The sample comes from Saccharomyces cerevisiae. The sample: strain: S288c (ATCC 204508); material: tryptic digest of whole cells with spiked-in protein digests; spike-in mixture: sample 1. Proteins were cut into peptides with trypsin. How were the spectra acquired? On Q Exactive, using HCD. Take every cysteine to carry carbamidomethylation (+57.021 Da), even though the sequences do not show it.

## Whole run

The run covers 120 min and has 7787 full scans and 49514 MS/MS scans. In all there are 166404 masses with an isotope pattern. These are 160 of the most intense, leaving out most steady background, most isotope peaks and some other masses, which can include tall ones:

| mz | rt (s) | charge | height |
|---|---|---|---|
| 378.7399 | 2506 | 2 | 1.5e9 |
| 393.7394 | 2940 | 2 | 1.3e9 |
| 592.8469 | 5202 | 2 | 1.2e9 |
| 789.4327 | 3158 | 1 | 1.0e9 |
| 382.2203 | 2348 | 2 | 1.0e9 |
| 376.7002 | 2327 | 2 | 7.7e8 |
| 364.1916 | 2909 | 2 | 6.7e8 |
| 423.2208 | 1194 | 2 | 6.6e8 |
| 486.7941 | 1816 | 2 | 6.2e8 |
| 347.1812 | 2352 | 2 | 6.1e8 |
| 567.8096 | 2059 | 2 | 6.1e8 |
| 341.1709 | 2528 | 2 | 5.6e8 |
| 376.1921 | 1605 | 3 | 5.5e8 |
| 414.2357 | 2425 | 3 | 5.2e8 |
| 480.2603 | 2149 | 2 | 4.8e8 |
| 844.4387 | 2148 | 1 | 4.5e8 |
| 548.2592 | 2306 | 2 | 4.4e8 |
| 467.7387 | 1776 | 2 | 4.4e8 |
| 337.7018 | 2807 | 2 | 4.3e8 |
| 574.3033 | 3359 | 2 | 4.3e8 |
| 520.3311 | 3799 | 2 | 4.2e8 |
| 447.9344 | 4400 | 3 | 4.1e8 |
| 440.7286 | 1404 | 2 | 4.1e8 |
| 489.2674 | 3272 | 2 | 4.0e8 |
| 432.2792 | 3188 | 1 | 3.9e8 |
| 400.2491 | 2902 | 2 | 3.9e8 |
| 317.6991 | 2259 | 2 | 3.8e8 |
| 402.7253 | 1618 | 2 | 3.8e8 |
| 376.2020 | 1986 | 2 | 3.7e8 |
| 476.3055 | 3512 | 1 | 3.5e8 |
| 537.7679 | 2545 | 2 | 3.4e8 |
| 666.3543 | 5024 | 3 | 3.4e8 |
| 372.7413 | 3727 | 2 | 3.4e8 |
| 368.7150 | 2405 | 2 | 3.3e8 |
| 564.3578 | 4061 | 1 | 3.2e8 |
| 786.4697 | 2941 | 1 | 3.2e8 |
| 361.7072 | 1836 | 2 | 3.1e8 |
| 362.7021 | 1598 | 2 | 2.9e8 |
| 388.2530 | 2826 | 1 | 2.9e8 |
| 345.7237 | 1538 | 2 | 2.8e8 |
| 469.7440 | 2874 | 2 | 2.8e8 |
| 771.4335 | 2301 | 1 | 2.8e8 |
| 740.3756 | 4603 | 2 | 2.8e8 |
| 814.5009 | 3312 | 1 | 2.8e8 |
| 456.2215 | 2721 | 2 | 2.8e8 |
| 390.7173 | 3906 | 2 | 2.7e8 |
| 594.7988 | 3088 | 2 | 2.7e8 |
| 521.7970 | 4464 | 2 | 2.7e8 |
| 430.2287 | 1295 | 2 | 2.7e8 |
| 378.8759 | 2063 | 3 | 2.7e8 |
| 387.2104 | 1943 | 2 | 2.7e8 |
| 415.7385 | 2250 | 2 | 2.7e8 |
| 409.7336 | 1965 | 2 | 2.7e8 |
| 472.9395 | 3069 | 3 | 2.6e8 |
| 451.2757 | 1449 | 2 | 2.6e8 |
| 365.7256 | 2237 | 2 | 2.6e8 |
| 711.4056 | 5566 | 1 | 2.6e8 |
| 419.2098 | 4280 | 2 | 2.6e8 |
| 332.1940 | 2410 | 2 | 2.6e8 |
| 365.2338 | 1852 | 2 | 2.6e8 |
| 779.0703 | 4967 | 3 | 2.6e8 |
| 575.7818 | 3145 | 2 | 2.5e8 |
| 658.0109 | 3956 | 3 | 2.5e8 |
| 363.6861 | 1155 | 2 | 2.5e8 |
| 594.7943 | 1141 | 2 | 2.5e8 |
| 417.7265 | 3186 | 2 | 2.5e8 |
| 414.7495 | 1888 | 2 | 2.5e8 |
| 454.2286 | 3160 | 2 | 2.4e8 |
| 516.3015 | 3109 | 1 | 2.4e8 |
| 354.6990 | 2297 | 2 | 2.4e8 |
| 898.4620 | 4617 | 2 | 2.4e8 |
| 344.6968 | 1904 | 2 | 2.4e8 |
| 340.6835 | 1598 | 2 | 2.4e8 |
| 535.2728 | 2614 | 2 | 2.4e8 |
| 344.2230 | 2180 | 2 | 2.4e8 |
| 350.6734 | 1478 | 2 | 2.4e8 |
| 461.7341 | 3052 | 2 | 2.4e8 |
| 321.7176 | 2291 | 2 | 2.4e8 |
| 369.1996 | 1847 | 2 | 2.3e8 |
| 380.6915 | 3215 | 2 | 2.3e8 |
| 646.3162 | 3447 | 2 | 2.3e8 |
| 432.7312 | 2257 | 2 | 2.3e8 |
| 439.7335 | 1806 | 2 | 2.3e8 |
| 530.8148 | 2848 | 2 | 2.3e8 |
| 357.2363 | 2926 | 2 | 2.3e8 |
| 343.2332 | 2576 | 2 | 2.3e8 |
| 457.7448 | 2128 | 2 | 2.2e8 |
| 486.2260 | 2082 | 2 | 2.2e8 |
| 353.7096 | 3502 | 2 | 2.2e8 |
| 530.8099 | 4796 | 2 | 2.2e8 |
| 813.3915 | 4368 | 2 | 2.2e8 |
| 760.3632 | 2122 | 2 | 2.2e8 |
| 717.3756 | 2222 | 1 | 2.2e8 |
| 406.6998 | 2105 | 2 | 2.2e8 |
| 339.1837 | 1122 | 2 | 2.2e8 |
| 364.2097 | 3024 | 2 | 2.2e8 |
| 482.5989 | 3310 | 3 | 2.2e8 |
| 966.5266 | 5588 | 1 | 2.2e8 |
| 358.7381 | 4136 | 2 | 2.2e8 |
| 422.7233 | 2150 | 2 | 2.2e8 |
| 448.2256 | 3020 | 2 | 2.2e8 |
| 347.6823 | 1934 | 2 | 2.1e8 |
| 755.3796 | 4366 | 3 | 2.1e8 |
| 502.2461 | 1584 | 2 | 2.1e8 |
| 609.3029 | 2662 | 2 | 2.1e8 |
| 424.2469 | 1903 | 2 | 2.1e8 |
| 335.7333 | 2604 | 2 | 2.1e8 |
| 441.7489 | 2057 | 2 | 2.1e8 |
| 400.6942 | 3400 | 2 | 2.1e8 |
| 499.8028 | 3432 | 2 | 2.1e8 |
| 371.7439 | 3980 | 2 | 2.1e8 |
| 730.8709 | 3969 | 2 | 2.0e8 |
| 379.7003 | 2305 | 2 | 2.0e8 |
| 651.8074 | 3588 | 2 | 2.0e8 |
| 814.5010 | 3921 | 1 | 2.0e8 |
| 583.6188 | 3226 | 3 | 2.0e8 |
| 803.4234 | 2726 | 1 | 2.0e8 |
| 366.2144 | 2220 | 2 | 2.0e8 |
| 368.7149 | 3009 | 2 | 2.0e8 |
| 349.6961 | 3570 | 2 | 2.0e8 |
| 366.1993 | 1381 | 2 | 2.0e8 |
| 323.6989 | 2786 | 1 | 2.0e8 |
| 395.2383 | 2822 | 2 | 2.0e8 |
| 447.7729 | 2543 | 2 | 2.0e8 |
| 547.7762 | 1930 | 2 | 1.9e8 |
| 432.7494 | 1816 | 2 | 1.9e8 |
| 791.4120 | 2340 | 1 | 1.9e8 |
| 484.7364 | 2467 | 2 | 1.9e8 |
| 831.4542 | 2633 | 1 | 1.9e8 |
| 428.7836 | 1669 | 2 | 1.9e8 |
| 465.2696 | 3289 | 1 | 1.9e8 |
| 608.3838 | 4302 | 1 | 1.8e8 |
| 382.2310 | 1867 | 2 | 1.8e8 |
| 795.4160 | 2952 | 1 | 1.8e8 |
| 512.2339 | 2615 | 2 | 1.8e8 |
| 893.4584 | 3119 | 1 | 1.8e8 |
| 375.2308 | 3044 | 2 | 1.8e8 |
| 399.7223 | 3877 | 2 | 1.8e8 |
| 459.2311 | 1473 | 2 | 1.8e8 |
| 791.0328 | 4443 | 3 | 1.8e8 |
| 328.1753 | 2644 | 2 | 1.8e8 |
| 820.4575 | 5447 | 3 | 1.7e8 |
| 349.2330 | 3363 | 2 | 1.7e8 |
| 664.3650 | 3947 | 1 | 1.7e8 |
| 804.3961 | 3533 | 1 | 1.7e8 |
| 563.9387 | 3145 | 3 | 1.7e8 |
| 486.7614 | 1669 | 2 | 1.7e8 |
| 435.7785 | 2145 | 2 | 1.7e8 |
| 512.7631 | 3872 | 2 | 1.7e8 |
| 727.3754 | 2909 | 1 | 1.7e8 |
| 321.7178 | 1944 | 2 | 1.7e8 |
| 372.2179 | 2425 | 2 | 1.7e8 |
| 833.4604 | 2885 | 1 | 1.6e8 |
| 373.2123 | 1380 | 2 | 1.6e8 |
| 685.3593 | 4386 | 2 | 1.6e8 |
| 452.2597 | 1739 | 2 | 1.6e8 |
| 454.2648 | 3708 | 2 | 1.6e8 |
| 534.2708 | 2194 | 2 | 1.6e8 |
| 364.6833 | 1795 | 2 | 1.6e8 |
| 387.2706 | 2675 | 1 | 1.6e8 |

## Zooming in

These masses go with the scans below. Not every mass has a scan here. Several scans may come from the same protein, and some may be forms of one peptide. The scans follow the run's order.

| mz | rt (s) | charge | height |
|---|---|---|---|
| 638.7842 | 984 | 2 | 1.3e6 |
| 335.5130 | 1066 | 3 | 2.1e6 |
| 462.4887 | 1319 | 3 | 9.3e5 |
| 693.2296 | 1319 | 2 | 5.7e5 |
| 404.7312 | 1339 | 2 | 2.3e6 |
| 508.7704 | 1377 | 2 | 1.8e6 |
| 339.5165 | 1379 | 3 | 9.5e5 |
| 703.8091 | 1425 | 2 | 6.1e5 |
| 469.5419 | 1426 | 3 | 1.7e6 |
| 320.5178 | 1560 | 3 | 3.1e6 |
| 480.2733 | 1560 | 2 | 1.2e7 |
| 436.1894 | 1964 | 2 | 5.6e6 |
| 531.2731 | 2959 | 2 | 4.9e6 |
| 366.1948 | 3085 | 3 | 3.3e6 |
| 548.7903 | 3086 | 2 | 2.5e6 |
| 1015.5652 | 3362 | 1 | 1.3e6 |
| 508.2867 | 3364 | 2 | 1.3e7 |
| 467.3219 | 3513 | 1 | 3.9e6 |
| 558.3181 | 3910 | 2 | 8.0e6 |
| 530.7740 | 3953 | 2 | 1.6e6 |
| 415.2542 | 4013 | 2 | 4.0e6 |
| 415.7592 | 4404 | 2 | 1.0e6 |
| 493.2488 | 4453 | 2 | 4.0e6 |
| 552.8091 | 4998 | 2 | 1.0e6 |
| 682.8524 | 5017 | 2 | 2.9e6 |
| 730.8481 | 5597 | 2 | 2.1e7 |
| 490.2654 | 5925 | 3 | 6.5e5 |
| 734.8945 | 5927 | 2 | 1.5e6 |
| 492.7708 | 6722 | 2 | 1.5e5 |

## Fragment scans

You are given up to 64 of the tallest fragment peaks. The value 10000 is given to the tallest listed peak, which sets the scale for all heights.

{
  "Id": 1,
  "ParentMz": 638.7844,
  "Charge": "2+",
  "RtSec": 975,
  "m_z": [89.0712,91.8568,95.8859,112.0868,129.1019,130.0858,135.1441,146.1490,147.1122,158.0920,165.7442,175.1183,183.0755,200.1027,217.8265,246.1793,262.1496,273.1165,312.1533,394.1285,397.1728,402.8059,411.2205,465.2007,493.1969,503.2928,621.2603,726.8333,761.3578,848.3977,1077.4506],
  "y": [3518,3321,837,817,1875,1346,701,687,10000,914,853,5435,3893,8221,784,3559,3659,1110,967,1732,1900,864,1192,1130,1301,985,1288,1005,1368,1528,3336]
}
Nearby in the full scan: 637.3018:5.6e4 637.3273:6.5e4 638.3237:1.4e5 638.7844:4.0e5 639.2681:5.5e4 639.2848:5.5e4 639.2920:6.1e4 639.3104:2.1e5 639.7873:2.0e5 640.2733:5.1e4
Peptide call: AQNDSEEEQVK
Estimated confidence: 99%
Competing matches: none found
Protein: Nucleosome assembly protein (NAP1, P25293)
Fragment ions:
  147.1122 y1
  200.1027 b2
  183.0755 b2-NH3
  246.1793 y2
  1077.4506 y9
  129.1019 y1-H2O
  848.3977 y7
  761.3578 y6
  130.0858 y1-NH3

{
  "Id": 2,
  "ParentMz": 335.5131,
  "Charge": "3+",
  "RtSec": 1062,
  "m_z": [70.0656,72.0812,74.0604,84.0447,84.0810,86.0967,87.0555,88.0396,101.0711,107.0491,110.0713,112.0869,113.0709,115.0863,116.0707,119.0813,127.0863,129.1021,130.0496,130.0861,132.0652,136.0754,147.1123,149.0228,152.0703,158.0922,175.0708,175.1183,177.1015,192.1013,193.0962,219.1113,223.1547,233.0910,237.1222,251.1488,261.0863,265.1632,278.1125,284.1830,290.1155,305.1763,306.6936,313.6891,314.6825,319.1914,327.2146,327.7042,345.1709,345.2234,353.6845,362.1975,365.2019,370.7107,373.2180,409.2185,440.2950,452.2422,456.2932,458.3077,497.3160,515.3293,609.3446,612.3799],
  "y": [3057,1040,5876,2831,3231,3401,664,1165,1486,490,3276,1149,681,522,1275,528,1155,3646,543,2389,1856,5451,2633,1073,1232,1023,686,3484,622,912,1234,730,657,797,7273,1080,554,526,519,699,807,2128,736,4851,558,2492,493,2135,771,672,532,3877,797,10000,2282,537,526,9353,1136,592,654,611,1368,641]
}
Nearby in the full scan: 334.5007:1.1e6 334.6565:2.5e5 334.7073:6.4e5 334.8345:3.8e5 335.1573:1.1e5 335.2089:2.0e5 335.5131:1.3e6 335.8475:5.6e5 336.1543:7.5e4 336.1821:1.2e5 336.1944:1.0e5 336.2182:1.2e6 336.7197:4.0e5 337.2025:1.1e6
Peptide call: unidentified

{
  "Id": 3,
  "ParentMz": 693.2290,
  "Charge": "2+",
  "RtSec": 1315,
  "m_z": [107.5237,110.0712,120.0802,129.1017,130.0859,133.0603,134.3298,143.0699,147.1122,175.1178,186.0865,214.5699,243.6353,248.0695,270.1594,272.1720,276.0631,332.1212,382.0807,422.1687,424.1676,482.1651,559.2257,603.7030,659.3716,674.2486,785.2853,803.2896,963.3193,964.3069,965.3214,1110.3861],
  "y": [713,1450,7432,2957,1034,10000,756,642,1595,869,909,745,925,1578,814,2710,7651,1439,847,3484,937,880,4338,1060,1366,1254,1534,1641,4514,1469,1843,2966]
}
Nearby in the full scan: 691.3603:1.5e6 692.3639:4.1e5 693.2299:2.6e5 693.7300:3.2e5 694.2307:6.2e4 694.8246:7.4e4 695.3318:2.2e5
Peptide call: DCFCEDHCDK
Estimated confidence: 99%
Competing matches: none found
Protein: DNA-directed RNA polymerase II subunit RPB3 (RPB3, P16370)
Fragment ions:
  276.0631 b2
  120.0802 immonium F
  963.3193 y7
  559.2257 y4
  422.1687 y3
  1110.3861 y8
  129.1017 y1-H2O
  803.2896 y6
  147.1122 y1
  248.0695 a2
  785.2853 y6-H2O
  110.0712 immonium H
  674.2486 y5
  130.0859 y1-NH3
  482.1651 y7(2+)

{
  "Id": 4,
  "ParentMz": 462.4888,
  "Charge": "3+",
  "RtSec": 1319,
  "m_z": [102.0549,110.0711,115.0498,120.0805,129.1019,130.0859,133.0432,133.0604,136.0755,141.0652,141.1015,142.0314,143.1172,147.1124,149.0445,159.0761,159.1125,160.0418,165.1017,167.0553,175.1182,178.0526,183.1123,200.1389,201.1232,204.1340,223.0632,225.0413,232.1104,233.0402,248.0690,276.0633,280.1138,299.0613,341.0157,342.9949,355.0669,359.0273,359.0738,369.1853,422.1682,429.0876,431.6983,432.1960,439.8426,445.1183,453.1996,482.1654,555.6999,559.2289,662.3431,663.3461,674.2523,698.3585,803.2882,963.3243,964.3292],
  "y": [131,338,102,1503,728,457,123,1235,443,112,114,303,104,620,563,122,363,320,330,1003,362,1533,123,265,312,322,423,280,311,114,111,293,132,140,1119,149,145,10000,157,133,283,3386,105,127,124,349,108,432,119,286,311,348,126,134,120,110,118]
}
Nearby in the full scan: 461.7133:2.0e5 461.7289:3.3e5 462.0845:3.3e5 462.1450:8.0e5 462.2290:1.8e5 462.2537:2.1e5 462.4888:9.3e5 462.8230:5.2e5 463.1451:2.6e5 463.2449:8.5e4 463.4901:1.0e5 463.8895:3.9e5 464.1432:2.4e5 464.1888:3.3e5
Same neutral mass as scan 3, in a different charge state and at about the same time. Recurring here: that scan's b2, y1, y3, y4, y5, y6, y7 and y7(2+).
Peptide call: DCFCEDHCDK
Estimated confidence: 99%
Competing matches: none found
Protein: DNA-directed RNA polymerase II subunit RPB3 (RPB3, P16370)
Fragment ions:
  120.0805 immonium F
  129.1019 y1-H2O
  147.1124 y1
  130.0859 y1-NH3
  482.1654 y7(2+)
  110.0711 immonium H
  276.0633 b2
  559.2289 y4
  422.1682 y3
  280.1138 y4(2+)
  102.0549 immonium E
  674.2523 y5
  133.0432 immonium C(cam)
  803.2882 y6
  555.6999 y8(2+)
  964.3292 y7+i
  248.0690 a2
  963.3243 y7

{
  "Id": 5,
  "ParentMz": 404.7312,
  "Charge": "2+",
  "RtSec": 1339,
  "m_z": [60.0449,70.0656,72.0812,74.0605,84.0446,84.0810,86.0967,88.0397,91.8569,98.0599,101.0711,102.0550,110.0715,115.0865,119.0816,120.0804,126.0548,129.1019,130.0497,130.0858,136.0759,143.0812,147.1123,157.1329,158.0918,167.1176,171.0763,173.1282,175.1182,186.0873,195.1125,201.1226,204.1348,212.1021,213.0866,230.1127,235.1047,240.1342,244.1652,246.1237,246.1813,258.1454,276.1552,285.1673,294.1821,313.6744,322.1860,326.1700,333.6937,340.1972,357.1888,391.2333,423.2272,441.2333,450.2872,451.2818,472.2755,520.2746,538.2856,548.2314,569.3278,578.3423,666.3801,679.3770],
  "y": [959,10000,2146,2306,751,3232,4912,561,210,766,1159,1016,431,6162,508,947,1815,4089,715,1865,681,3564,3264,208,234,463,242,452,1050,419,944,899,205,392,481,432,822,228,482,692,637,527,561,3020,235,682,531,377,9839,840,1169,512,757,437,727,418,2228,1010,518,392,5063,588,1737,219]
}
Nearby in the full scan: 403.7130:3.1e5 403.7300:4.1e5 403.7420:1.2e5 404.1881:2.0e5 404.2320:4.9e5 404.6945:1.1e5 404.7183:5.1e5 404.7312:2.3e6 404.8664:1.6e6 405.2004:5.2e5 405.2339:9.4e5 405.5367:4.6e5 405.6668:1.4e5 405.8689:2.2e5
Peptide call: AAPPPVEK
Estimated confidence: 99%
Competing matches: none found
Protein: Nuclear polyadenylated RNA-binding protein NAB2 (NAB2, P32505)
Fragment ions:
  70.0656 immonium P
  333.6937 y6(2+)
  115.0865 a2
  569.3278 y5
  129.1019 y1-H2O
  143.0812 b2
  147.1123 y1
  84.0810 immonium K-NH3
  285.1673 y5(2+)
  472.2755 y4
  72.0812 immonium V
  130.0858 y1-NH3
  666.3801 y6
  102.0550 immonium E
  520.2746 int. PPPVE
  195.1125 int. PP
  84.0446 immonium E-H2O
  276.1552 y2
  258.1454 y2-H2O
  391.2333 int. PPPV
  167.1176 int. PP-CO
  326.1700 int. PVE
  294.1821 int. PPV
  240.1342 b3

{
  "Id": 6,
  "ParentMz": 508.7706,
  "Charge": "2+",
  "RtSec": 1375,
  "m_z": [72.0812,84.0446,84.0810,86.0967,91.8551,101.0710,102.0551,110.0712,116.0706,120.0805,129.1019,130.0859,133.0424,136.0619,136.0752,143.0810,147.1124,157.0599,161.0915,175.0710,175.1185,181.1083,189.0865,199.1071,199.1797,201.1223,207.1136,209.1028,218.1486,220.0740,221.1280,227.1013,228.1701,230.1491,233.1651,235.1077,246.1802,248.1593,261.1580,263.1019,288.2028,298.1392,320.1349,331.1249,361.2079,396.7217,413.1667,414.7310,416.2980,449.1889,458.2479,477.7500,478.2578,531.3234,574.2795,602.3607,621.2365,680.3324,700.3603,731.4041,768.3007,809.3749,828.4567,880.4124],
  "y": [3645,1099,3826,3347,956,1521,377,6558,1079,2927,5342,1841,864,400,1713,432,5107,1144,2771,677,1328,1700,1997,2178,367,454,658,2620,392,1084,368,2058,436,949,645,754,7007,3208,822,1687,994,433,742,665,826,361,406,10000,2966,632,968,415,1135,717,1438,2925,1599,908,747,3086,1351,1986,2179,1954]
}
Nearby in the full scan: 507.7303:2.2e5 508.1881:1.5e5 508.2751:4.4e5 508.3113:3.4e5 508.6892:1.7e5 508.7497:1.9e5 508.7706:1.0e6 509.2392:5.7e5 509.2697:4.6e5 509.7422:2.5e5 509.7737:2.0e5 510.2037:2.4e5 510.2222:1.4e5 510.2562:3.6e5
Peptide call: TSPEADLRK
Estimated confidence: 99%
Competing matches: none found
Protein: Protein LTV1 (LTV1, P34078)
Fragment ions:
  414.7310 y7(2+)
  129.1019 y1-H2O
  147.1124 y1
  84.0810 immonium K-NH3
  86.0967 immonium L/I
  731.4041 y6
  416.2980 y3
  602.3607 y5
  161.0915 a2
  828.4567 y7
  189.0865 b2
  130.0859 y1-NH3
  84.0446 immonium E-H2O
  458.2479 y8(2+)
  531.3234 y4
  298.1392 int. PEA
  413.1667 int. PEAD
  102.0551 immonium E

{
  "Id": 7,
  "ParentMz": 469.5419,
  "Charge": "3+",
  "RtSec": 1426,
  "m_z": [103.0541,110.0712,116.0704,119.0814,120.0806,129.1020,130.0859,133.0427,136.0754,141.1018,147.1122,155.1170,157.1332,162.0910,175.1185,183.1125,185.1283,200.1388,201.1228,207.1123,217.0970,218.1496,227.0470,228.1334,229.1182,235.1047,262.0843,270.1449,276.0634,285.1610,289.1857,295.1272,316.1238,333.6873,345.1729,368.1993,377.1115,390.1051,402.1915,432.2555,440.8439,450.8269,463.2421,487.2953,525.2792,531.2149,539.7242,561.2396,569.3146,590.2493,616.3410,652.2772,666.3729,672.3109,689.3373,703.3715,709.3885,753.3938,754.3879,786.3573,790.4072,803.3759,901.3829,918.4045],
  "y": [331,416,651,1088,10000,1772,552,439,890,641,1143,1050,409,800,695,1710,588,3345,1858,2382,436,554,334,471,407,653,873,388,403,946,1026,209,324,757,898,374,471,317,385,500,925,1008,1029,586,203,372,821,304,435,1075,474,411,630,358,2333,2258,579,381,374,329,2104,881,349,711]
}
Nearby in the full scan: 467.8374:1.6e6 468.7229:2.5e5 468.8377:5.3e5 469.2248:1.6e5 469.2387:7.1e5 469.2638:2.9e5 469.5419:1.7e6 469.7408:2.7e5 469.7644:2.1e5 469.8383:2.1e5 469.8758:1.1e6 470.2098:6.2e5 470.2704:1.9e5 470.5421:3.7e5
Peptide call: NLTCDNPECRK
Estimated confidence: 99%
Competing matches: none found
Protein: Nuclear polyadenylated RNA-binding protein NAB2 (NAB2, P32505)
Fragment ions:
  200.1388 a2
  689.3373 y5
  129.1020 y1-H2O
  147.1122 y1
  590.2493 y9(2+)
  463.2421 y3
  345.1729 y5(2+)
  803.3759 y6
  539.7242 y8(2+)
  918.4045 y7
  130.0859 y1-NH3
  228.1334 b2
  377.1115 int. TCD
  133.0427 immonium C(cam)
  402.1915 y6(2+)
  531.2149 y8-NH3(2+)
  672.3109 y5-NH3
  901.3829 y7-NH3
  786.3573 y6-NH3
  390.1051 int. CDN

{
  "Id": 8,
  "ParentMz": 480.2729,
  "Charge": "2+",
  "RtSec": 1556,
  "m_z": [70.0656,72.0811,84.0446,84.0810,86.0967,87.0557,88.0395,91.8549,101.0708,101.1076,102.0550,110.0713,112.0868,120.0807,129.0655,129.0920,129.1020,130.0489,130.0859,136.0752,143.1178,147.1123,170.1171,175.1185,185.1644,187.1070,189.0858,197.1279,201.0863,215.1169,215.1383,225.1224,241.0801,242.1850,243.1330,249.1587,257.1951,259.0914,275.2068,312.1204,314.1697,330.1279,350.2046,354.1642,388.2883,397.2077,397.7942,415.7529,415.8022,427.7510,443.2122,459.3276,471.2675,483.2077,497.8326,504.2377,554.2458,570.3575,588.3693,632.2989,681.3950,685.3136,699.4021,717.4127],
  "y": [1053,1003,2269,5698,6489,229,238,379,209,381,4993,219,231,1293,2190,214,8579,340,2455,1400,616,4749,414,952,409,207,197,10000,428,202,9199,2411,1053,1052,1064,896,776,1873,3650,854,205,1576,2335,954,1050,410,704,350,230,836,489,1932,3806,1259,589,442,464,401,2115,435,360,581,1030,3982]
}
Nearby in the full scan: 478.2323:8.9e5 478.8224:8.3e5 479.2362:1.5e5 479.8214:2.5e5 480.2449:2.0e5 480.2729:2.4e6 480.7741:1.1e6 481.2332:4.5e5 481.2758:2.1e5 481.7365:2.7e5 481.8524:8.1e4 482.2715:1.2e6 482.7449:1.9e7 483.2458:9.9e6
Peptide call: EIEEAIKK
Estimated confidence: 99%
Competing matches: none found
Protein: Reduced viability upon starvation protein 161 (RVS161, P25343)
Fragment ions:
  215.1383 a2
  129.1020 y1-H2O
  86.0967 immonium L/I
  84.0810 immonium K-NH3
  102.0550 a1
  147.1123 y1
  717.4127 y6
  471.2675 p-H2O(2+)
  275.2068 y2
  130.0859 y1-NH3
  225.1224 b2-H2O
  350.2046 y6-H2O(2+)
  84.0446 immonium E-H2O
  588.3693 y5
  459.3276 y4
  259.0914 int. EE
  330.1279 int. EEA
  483.2077 b4-H2O
  243.1330 b2
  241.0801 int. EE-H2O
  242.1850 int. IK
  388.2883 y3
  699.4021 y6-H2O
  354.1642 b3-H2O
  312.1204 int. EEA-H2O
  257.1951 y2-H2O
  443.2122 int. IEEA
  554.2458 b5-H2O
  201.0863 int. EA
  570.3575 y5-H2O
  101.1076 immonium K
  415.7529 y7(2+)
  314.1697 int. EAI

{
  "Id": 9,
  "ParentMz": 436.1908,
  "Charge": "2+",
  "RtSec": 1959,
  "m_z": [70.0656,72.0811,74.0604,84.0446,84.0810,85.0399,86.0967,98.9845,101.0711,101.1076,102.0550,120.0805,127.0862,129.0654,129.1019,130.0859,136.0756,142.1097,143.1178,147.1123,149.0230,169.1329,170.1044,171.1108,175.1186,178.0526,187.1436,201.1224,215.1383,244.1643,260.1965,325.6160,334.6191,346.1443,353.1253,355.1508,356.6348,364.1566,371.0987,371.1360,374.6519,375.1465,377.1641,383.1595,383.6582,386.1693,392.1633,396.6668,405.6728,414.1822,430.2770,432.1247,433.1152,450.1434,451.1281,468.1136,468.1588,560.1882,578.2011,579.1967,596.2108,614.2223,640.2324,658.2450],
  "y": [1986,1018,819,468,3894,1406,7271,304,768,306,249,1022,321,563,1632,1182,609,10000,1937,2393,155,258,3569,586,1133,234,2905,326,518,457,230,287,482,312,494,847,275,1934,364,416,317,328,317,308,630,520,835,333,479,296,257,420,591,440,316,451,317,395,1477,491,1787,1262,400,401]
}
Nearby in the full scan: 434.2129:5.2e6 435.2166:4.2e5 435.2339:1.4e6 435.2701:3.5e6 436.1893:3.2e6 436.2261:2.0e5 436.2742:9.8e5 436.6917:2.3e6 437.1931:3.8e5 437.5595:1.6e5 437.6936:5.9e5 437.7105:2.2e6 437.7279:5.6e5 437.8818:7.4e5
Peptide call: not identified

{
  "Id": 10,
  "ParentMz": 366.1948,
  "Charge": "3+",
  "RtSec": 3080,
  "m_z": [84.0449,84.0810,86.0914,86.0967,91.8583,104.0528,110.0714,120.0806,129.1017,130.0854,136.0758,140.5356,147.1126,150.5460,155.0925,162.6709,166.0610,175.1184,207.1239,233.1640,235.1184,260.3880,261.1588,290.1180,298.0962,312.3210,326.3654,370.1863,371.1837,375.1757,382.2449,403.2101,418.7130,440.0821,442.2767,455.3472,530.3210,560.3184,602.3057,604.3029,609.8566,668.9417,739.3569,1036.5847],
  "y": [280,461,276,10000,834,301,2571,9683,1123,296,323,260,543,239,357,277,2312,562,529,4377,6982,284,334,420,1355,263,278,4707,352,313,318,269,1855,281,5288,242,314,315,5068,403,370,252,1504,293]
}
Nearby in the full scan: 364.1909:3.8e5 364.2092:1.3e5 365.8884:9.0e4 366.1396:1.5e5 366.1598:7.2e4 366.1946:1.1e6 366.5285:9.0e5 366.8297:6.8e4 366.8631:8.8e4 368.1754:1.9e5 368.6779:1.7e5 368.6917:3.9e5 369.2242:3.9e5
Peptide call: LFPHCPLGR
Estimated confidence: 99%
Competing matches: none found
Protein: Nuclear polyadenylated RNA-binding protein NAB2 (NAB2, P32505)
Fragment ions:
  86.0967 immonium L/I
  120.0806 immonium F
  235.1184 int. PH
  442.2767 y4
  602.3057 y5
  370.1863 y6(2+)
  233.1640 a2
  110.0714 immonium H
  418.7130 y7(2+)
  739.3569 y6
  298.0962 int. HC
  175.1184 y1
  207.1239 int. PH-CO
  261.1588 b2

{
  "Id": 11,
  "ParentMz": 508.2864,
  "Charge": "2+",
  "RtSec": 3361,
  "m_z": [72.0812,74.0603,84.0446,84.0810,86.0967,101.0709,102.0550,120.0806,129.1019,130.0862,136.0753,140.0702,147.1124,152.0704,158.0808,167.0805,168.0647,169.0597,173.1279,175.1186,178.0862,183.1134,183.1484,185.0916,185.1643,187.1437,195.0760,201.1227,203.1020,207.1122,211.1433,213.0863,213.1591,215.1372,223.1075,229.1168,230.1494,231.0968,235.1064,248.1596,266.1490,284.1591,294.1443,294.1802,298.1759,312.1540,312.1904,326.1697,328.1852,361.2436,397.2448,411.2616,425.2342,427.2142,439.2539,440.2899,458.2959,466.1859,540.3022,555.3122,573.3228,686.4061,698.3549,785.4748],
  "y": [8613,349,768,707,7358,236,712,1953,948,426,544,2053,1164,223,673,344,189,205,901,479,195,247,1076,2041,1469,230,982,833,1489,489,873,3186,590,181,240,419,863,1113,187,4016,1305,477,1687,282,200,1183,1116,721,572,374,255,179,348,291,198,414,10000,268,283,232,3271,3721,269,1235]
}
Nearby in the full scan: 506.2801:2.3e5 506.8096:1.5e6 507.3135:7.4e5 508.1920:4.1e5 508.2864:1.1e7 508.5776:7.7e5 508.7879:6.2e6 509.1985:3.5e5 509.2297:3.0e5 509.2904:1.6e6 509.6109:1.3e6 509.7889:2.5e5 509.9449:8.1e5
Peptide call: ETVLDPITK
Estimated confidence: 99%
Competing matches: none found
Protein: Reduced viability upon starvation protein 161 (RVS161, P25343)
Fragment ions:
  458.2959 y4
  72.0812 immonium V
  86.0967 immonium L/I
  248.1596 y2
  686.4061 y6
  573.3228 y5
  213.0863 b2-H2O
  203.1020 a2
  185.1643 int. VL-CO
  785.4748 y7
  312.1540 b3-H2O
  147.1124 y1
  312.1904 int. PIT
  231.0968 b2
  183.1484 int. PI-CO
  129.1019 y1-H2O
  173.1279 int. TV-CO
  211.1433 int. PI
  230.1494 y2-H2O
  201.1227 int. TV
  84.0446 immonium E-H2O
  326.1697 int. LDP
  102.0550 a1
  84.0810 immonium K-NH3
  213.1591 int. VL
  328.1852 int. VLD
  130.0862 y1-NH3
  229.1168 int. LD
  440.2899 y4-H2O
  361.2436 y3
  74.0603 immonium T
  425.2342 b4-H2O
  427.2142 int. DPIT
  294.1802 int. PIT-H2O
  183.1134 int. TV-H2O
  555.3122 y5-H2O
  187.1437 int. IT-CO
  439.2539 int. LDPI
  215.1372 int. IT

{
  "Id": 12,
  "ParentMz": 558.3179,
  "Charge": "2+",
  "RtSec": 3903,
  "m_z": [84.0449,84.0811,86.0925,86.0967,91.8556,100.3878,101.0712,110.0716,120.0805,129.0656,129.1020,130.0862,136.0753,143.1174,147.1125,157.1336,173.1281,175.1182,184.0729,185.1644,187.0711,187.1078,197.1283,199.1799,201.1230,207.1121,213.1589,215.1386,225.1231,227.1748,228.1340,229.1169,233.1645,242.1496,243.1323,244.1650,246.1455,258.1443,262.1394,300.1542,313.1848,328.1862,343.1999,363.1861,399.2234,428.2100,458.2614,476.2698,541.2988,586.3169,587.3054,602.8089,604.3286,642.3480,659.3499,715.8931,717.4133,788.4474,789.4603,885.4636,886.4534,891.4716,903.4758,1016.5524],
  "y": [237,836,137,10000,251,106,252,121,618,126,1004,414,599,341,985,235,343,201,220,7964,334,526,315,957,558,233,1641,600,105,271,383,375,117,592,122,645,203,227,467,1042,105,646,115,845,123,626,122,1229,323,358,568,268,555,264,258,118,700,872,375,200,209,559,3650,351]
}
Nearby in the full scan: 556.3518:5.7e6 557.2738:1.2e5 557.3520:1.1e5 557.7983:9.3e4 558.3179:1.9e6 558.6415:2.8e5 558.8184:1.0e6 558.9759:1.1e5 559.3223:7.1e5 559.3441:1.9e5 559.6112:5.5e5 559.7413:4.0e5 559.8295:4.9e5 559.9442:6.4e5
Peptide call: VIDALQLTDK
Estimated confidence: 99%
Competing matches: none found
Protein: Peroxiredoxin PRX1, mitochondrial (PRX1, P34227)
Fragment ions:
  86.0967 immonium L/I
  185.1644 a2
  903.4758 y8
  213.1589 b2
  476.2698 y4
  300.1542 int. IDA
  129.1020 y1-H2O
  147.1125 y1
  788.4474 y7
  363.1861 y3
  84.0811 immonium K-NH3
  717.4133 y6
  328.1862 b3
  428.2100 int. DALQ
  215.1386 int. LT
  242.1496 int. LQ
  587.3054 y5-NH3
  201.1230 int. ID-CO
  604.3286 y5
  262.1394 y2
  130.0862 y1-NH3
  229.1169 int. ID
  586.3169 y5-H2O
  1016.5524 y9
  187.0711 int. DA
  197.1283 int. LT-H2O
  101.0712 immonium Q
  84.0449 immonium Q-NH3
  886.4534 y8-NH3
  885.4636 y8-H2O
  399.2234 b4
  458.2614 y4-H2O
  313.1848 int. ALQ

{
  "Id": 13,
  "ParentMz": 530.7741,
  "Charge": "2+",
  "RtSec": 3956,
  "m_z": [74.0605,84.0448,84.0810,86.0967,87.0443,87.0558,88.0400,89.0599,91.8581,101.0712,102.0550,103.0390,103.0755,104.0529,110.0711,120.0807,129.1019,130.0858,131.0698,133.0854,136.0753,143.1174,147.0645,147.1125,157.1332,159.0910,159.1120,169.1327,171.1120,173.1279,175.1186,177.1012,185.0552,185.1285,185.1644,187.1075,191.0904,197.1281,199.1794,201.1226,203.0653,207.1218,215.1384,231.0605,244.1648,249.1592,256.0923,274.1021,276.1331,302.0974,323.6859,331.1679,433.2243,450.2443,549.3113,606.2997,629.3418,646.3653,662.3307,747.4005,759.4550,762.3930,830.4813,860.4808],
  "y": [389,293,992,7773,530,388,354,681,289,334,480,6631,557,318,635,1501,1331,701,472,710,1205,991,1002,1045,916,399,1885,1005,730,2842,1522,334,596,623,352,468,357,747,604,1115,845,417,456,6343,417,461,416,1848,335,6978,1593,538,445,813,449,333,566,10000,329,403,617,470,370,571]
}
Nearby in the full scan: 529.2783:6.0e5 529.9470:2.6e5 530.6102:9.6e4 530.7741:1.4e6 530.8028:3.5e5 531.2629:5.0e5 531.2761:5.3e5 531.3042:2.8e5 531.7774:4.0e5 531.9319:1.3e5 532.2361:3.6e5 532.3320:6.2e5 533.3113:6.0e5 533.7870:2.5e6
Peptide call: DDALPVFQR
Estimated confidence: 99%
Competing matches: none found
Protein: Protein LTV1 (LTV1, P34078)
Fragment ions:
  646.3653 y5
  86.0967 immonium L/I
  302.0974 b3
  231.0605 b2
  274.1021 a3
  323.6859 y5(2+)
  175.1186 y1
  120.0807 immonium F
  169.1327 int. PV-CO
  157.1332 int. AL-CO
  203.0653 a2
  450.2443 y3
  197.1281 int. PV
  185.1285 int. AL
  759.4550 y6
  629.3418 y5-NH3
  549.3113 y4
  830.4813 y7
  88.0400 a1
  276.1331 int. FQ
  101.0712 immonium Q
  84.0448 immonium Q-NH3

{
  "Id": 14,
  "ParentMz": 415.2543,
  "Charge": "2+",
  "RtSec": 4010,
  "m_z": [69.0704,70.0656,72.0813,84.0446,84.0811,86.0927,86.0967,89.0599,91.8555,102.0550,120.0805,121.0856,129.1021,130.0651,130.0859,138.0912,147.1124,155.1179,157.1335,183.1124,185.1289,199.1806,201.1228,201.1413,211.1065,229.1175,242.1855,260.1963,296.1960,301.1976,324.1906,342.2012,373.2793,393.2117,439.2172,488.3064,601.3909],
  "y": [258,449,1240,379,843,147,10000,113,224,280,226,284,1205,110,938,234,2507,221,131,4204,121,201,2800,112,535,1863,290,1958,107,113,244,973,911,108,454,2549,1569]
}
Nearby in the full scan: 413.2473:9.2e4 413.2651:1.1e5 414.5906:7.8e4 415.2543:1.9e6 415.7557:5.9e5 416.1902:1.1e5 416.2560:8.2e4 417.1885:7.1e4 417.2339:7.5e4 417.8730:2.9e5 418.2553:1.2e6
Peptide call: EVIDILK
Estimated confidence: 35%
Competing matches: EVLDLLK [35%]; EVLDILK [25%]
The sequence fits with Ile and with Leu.
Protein: Elongator complex protein 1 (IKI3, Q06706) (or a close relative)
Fragment ions, assuming the first:
  86.0967 immonium L/I
  201.1228 a2
  488.3064 y4
  147.1124 y1
  260.1963 y2
  229.1175 b2
  601.3909 y5
  72.0813 immonium V
  129.1021 y1-H2O
  342.2012 b3
  130.0859 y1-NH3
  373.2793 y3
  84.0811 immonium K-NH3
  211.1065 b2-H2O
  439.2172 b4-H2O
  84.0446 immonium E-H2O
  242.1855 y2-H2O
  102.0550 a1
  324.1906 b3-H2O
  301.1976 y5(2+)

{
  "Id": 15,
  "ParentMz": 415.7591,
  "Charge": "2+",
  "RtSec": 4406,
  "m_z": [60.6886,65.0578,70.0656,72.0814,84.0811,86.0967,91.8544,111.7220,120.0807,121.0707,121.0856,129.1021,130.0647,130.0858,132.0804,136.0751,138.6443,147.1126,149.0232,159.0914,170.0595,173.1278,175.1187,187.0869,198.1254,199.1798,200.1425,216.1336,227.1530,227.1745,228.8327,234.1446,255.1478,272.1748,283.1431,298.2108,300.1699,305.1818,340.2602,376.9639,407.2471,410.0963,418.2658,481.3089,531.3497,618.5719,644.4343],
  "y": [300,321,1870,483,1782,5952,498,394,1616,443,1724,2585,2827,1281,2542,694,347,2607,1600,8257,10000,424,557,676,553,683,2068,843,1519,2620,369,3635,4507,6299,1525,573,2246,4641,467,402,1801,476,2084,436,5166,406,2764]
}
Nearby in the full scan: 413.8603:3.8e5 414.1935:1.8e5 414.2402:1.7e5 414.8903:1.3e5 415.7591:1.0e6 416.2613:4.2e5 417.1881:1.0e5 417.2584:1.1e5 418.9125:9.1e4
Peptide call: WLLIASK
Estimated confidence: 99%
Competing matches: none found
Protein: Factor arrest protein 8 (FAR8, Q05040)
Fragment ions:
  159.0914 immonium W
  272.1748 a2
  86.0967 immonium L/I
  531.3497 y5
  305.1818 y3
  234.1446 y2
  644.4343 y6
  227.1745 int. LL
  147.1126 y1
  129.1021 y1-H2O
  300.1699 b2
  418.2658 y4
  407.2471 p-NH3(2+)
  84.0811 immonium K-NH3
  130.0858 y1-NH3
  216.1336 y2-H2O
  199.1798 int. LL-CO
  298.2108 int. LIA
  340.2602 int. LLI

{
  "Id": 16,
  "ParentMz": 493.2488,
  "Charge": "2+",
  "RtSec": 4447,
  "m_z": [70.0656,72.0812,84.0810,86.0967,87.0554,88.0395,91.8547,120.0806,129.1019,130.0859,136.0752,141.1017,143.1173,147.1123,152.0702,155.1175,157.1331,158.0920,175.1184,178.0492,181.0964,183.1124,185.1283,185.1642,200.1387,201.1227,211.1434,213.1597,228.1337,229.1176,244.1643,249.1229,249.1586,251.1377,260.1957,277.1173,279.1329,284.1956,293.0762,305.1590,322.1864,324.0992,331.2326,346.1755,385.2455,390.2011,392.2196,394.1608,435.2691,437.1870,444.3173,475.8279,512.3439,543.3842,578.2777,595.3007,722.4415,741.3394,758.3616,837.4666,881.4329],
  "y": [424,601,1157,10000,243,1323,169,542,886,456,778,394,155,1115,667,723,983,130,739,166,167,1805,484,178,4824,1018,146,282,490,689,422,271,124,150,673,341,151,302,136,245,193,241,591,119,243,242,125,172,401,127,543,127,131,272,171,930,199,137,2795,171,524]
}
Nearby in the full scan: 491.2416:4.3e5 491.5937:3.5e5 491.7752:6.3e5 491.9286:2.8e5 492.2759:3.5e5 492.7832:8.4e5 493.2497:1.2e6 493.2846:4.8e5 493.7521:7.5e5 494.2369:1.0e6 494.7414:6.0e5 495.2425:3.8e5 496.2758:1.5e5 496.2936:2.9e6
Peptide call: NIYCLFR
Estimated confidence: 99%
Competing matches: none found
Protein: Nuclear polyadenylated RNA-binding protein NAB2 (NAB2, P32505)
Fragment ions:
  86.0967 immonium L/I
  200.1387 a2
  758.3616 y5
  595.3007 y4
  136.0752 immonium Y
  175.1184 y1
  120.0806 immonium F
  228.1337 b2
  435.2691 y3
  305.1590 y2-NH3
  87.0554 a1
  324.0992 int. YC
  322.1864 y2
  578.2777 y4-NH3
  741.3394 y5-NH3
  158.0920 y1-NH3
  437.1870 int. IYC

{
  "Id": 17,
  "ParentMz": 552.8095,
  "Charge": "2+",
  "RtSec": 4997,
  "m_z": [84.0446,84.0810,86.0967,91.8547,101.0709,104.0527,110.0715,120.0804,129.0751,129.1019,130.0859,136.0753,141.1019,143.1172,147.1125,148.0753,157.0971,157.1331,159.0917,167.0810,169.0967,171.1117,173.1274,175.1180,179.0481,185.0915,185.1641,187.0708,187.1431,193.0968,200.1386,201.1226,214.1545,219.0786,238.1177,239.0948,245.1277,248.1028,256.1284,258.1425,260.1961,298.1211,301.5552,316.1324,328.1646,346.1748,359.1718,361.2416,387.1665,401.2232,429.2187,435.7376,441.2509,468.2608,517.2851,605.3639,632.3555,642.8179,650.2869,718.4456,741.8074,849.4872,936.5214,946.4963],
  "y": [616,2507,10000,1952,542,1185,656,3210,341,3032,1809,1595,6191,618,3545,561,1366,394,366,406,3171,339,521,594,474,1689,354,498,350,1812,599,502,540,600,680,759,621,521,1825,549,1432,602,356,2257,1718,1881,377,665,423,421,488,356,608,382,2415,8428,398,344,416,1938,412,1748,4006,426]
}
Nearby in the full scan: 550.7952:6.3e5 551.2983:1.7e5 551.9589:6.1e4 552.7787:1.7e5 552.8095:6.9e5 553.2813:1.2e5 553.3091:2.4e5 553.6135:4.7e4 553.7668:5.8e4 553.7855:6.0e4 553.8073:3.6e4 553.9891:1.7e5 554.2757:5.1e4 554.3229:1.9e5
Peptide call: APSMIPFTIK
Estimated confidence: 99%
Competing matches: none found
Protein: Vacuolar protein sorting-associated protein IST1 (IST1, P53843)
Fragment ions:
  86.0967 immonium L/I
  605.3639 y5
  141.1019 a2
  936.5214 y8
  147.1125 y1
  120.0804 immonium F
  169.0967 b2
  129.1019 y1-H2O
  84.0810 immonium K-NH3
  517.2851 y9(2+)
  316.1324 int. PSM
  718.4456 y6
  346.1748 int. PFT
  256.1284 b3
  130.0859 y1-NH3
  849.4872 y7
  328.1646 int. PFT-H2O
  185.0915 int. PS
  260.1961 y2
  157.0971 int. PS-CO
  104.0527 immonium M
  238.1177 b3-H2O
  361.2416 y3
  245.1277 int. PF
  298.1211 int. PSM-H2O
  219.0786 int. SM
  429.2187 int. PSMI
  387.1665 b4
  167.0810 int. PS-H2O
  359.1718 a4

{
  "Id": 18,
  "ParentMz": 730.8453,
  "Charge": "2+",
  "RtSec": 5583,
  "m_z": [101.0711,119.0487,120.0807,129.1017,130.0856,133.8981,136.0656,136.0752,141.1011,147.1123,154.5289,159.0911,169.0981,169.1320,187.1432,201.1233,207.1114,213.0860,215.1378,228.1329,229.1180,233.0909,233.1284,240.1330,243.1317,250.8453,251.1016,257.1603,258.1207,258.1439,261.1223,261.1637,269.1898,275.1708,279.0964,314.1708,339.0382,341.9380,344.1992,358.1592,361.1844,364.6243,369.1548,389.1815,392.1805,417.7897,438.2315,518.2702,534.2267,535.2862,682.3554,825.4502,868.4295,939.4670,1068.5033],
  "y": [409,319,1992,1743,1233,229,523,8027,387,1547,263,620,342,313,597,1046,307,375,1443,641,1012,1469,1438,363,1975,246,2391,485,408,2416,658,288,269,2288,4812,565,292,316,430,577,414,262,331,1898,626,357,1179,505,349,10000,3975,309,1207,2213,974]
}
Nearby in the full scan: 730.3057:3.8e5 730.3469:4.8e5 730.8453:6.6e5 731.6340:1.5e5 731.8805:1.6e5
Peptide call: no peptide assigned
Several fragments fit a peptide of similar m/z: YDLEAWFPYQK, charge 2, m/z 730.35; its peaks: y1 147.1123, y2 275.1708, b2 279.0964, b3 392.1805, y3 438.2315, y4 535.2862, y5 682.3554, y6 868.4295, y7 939.4670

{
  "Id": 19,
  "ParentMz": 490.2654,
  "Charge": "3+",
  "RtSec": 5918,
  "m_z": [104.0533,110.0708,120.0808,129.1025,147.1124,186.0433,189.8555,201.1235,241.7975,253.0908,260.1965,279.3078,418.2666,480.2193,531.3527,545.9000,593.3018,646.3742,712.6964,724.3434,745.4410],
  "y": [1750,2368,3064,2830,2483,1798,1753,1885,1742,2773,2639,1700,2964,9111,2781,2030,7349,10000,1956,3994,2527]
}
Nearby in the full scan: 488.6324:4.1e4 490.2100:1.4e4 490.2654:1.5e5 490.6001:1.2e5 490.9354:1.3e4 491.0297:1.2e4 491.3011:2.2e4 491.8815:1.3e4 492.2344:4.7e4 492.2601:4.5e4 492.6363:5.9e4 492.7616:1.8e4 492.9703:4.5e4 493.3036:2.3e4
Peptide call: NLHDIMVDLSALK
Estimated confidence: 99%
Competing matches: none found
Protein: Ribosome biogenesis protein RPF2 (RPF2, P36160)
Fragment ions:
  646.3742 y6
  480.2193 b4
  593.3018 b5
  724.3434 b6
  418.2666 y4
  129.1025 y1-H2O
  531.3527 y5
  253.0908 int. HD
  260.1965 y2
  745.4410 y7
  147.1124 y1
  110.0708 immonium H
  201.1235 y4-NH3(2+)
  104.0533 immonium M

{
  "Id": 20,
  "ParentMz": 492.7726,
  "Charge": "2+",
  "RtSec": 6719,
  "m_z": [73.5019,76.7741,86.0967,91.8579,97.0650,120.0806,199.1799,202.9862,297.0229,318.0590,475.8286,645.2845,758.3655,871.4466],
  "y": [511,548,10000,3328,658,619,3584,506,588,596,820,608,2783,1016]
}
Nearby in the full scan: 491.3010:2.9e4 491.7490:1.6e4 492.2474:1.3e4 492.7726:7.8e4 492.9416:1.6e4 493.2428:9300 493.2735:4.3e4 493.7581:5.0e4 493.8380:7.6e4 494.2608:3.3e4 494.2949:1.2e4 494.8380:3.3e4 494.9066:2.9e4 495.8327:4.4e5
Peptide call: LLVYSFDK
Estimated confidence: 55%
Competing matches: something unlisted [45%]
Protein: Factor arrest protein 8 (FAR8, Q05040), if the peptide is right
Fragment ions:
  86.0967 immonium L/I
  199.1799 a2
  758.3655 y6
  871.4466 y7
  120.0806 immonium F

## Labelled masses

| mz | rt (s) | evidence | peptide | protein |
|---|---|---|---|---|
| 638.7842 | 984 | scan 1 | AQNDSEEEQVK | NAP1 |
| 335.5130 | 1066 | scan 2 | unknown | - |
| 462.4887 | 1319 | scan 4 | DCFCEDHCDK | RPB3 |
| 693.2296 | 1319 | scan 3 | DCFCEDHCDK | RPB3 |
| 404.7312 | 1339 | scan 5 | AAPPPVEK | NAB2 |
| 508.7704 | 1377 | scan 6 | TSPEADLRK | LTV1 |
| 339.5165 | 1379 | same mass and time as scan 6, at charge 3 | TSPEADLRK | LTV1 |
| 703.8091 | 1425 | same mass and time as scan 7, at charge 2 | NLTCDNPECRK | NAB2 |
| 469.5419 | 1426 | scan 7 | NLTCDNPECRK | NAB2 |
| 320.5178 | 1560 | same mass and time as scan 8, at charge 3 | EIEEAIKK | RVS161 |
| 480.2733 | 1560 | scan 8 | EIEEAIKK | RVS161 |
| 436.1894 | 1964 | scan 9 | unknown | - |
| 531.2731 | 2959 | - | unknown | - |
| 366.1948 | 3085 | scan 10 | LFPHCPLGR | NAB2 |
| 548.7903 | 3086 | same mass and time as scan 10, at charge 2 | LFPHCPLGR | NAB2 |
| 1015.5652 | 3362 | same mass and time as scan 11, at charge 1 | ETVLDPITK | RVS161 |
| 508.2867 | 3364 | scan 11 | ETVLDPITK | RVS161 |
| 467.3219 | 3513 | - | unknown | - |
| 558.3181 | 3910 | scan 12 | VIDALQLTDK | PRX1 |
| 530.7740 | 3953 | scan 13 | DDALPVFQR | LTV1 |
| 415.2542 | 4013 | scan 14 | EVIDILK (I or L uncertain) | IKI3 (or a close relative) |
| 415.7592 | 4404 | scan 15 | WLLIASK | FAR8 |
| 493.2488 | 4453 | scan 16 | NIYCLFR | NAB2 |
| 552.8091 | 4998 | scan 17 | APSMIPFTIK | IST1 |
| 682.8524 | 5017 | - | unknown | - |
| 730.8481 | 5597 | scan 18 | unknown | - |
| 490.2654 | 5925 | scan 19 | NLHDIMVDLSALK | RPF2 |
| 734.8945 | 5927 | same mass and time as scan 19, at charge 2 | NLHDIMVDLSALK | RPF2 |
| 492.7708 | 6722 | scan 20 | LLVYSFDK (uncertain) | FAR8, if the peptide is right |

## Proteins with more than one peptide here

- Scans 5, 7, 10 and 16: 4 peptides of Nuclear polyadenylated RNA-binding protein NAB2 (NAB2, P32505). These scans cover residues 264-272, 374-384, 403-410 and 466-472 of its 525 residues.
- Scans 6 and 13: 2 peptides of Protein LTV1 (LTV1, P34078). These scans cover residues 44-52 and 132-140 of its 463 residues.
- Scans 8 and 11: 2 peptides of Reduced viability upon starvation protein 161 (RVS161, P25343). These scans cover residues 114-122 and 129-136 of its 265 residues.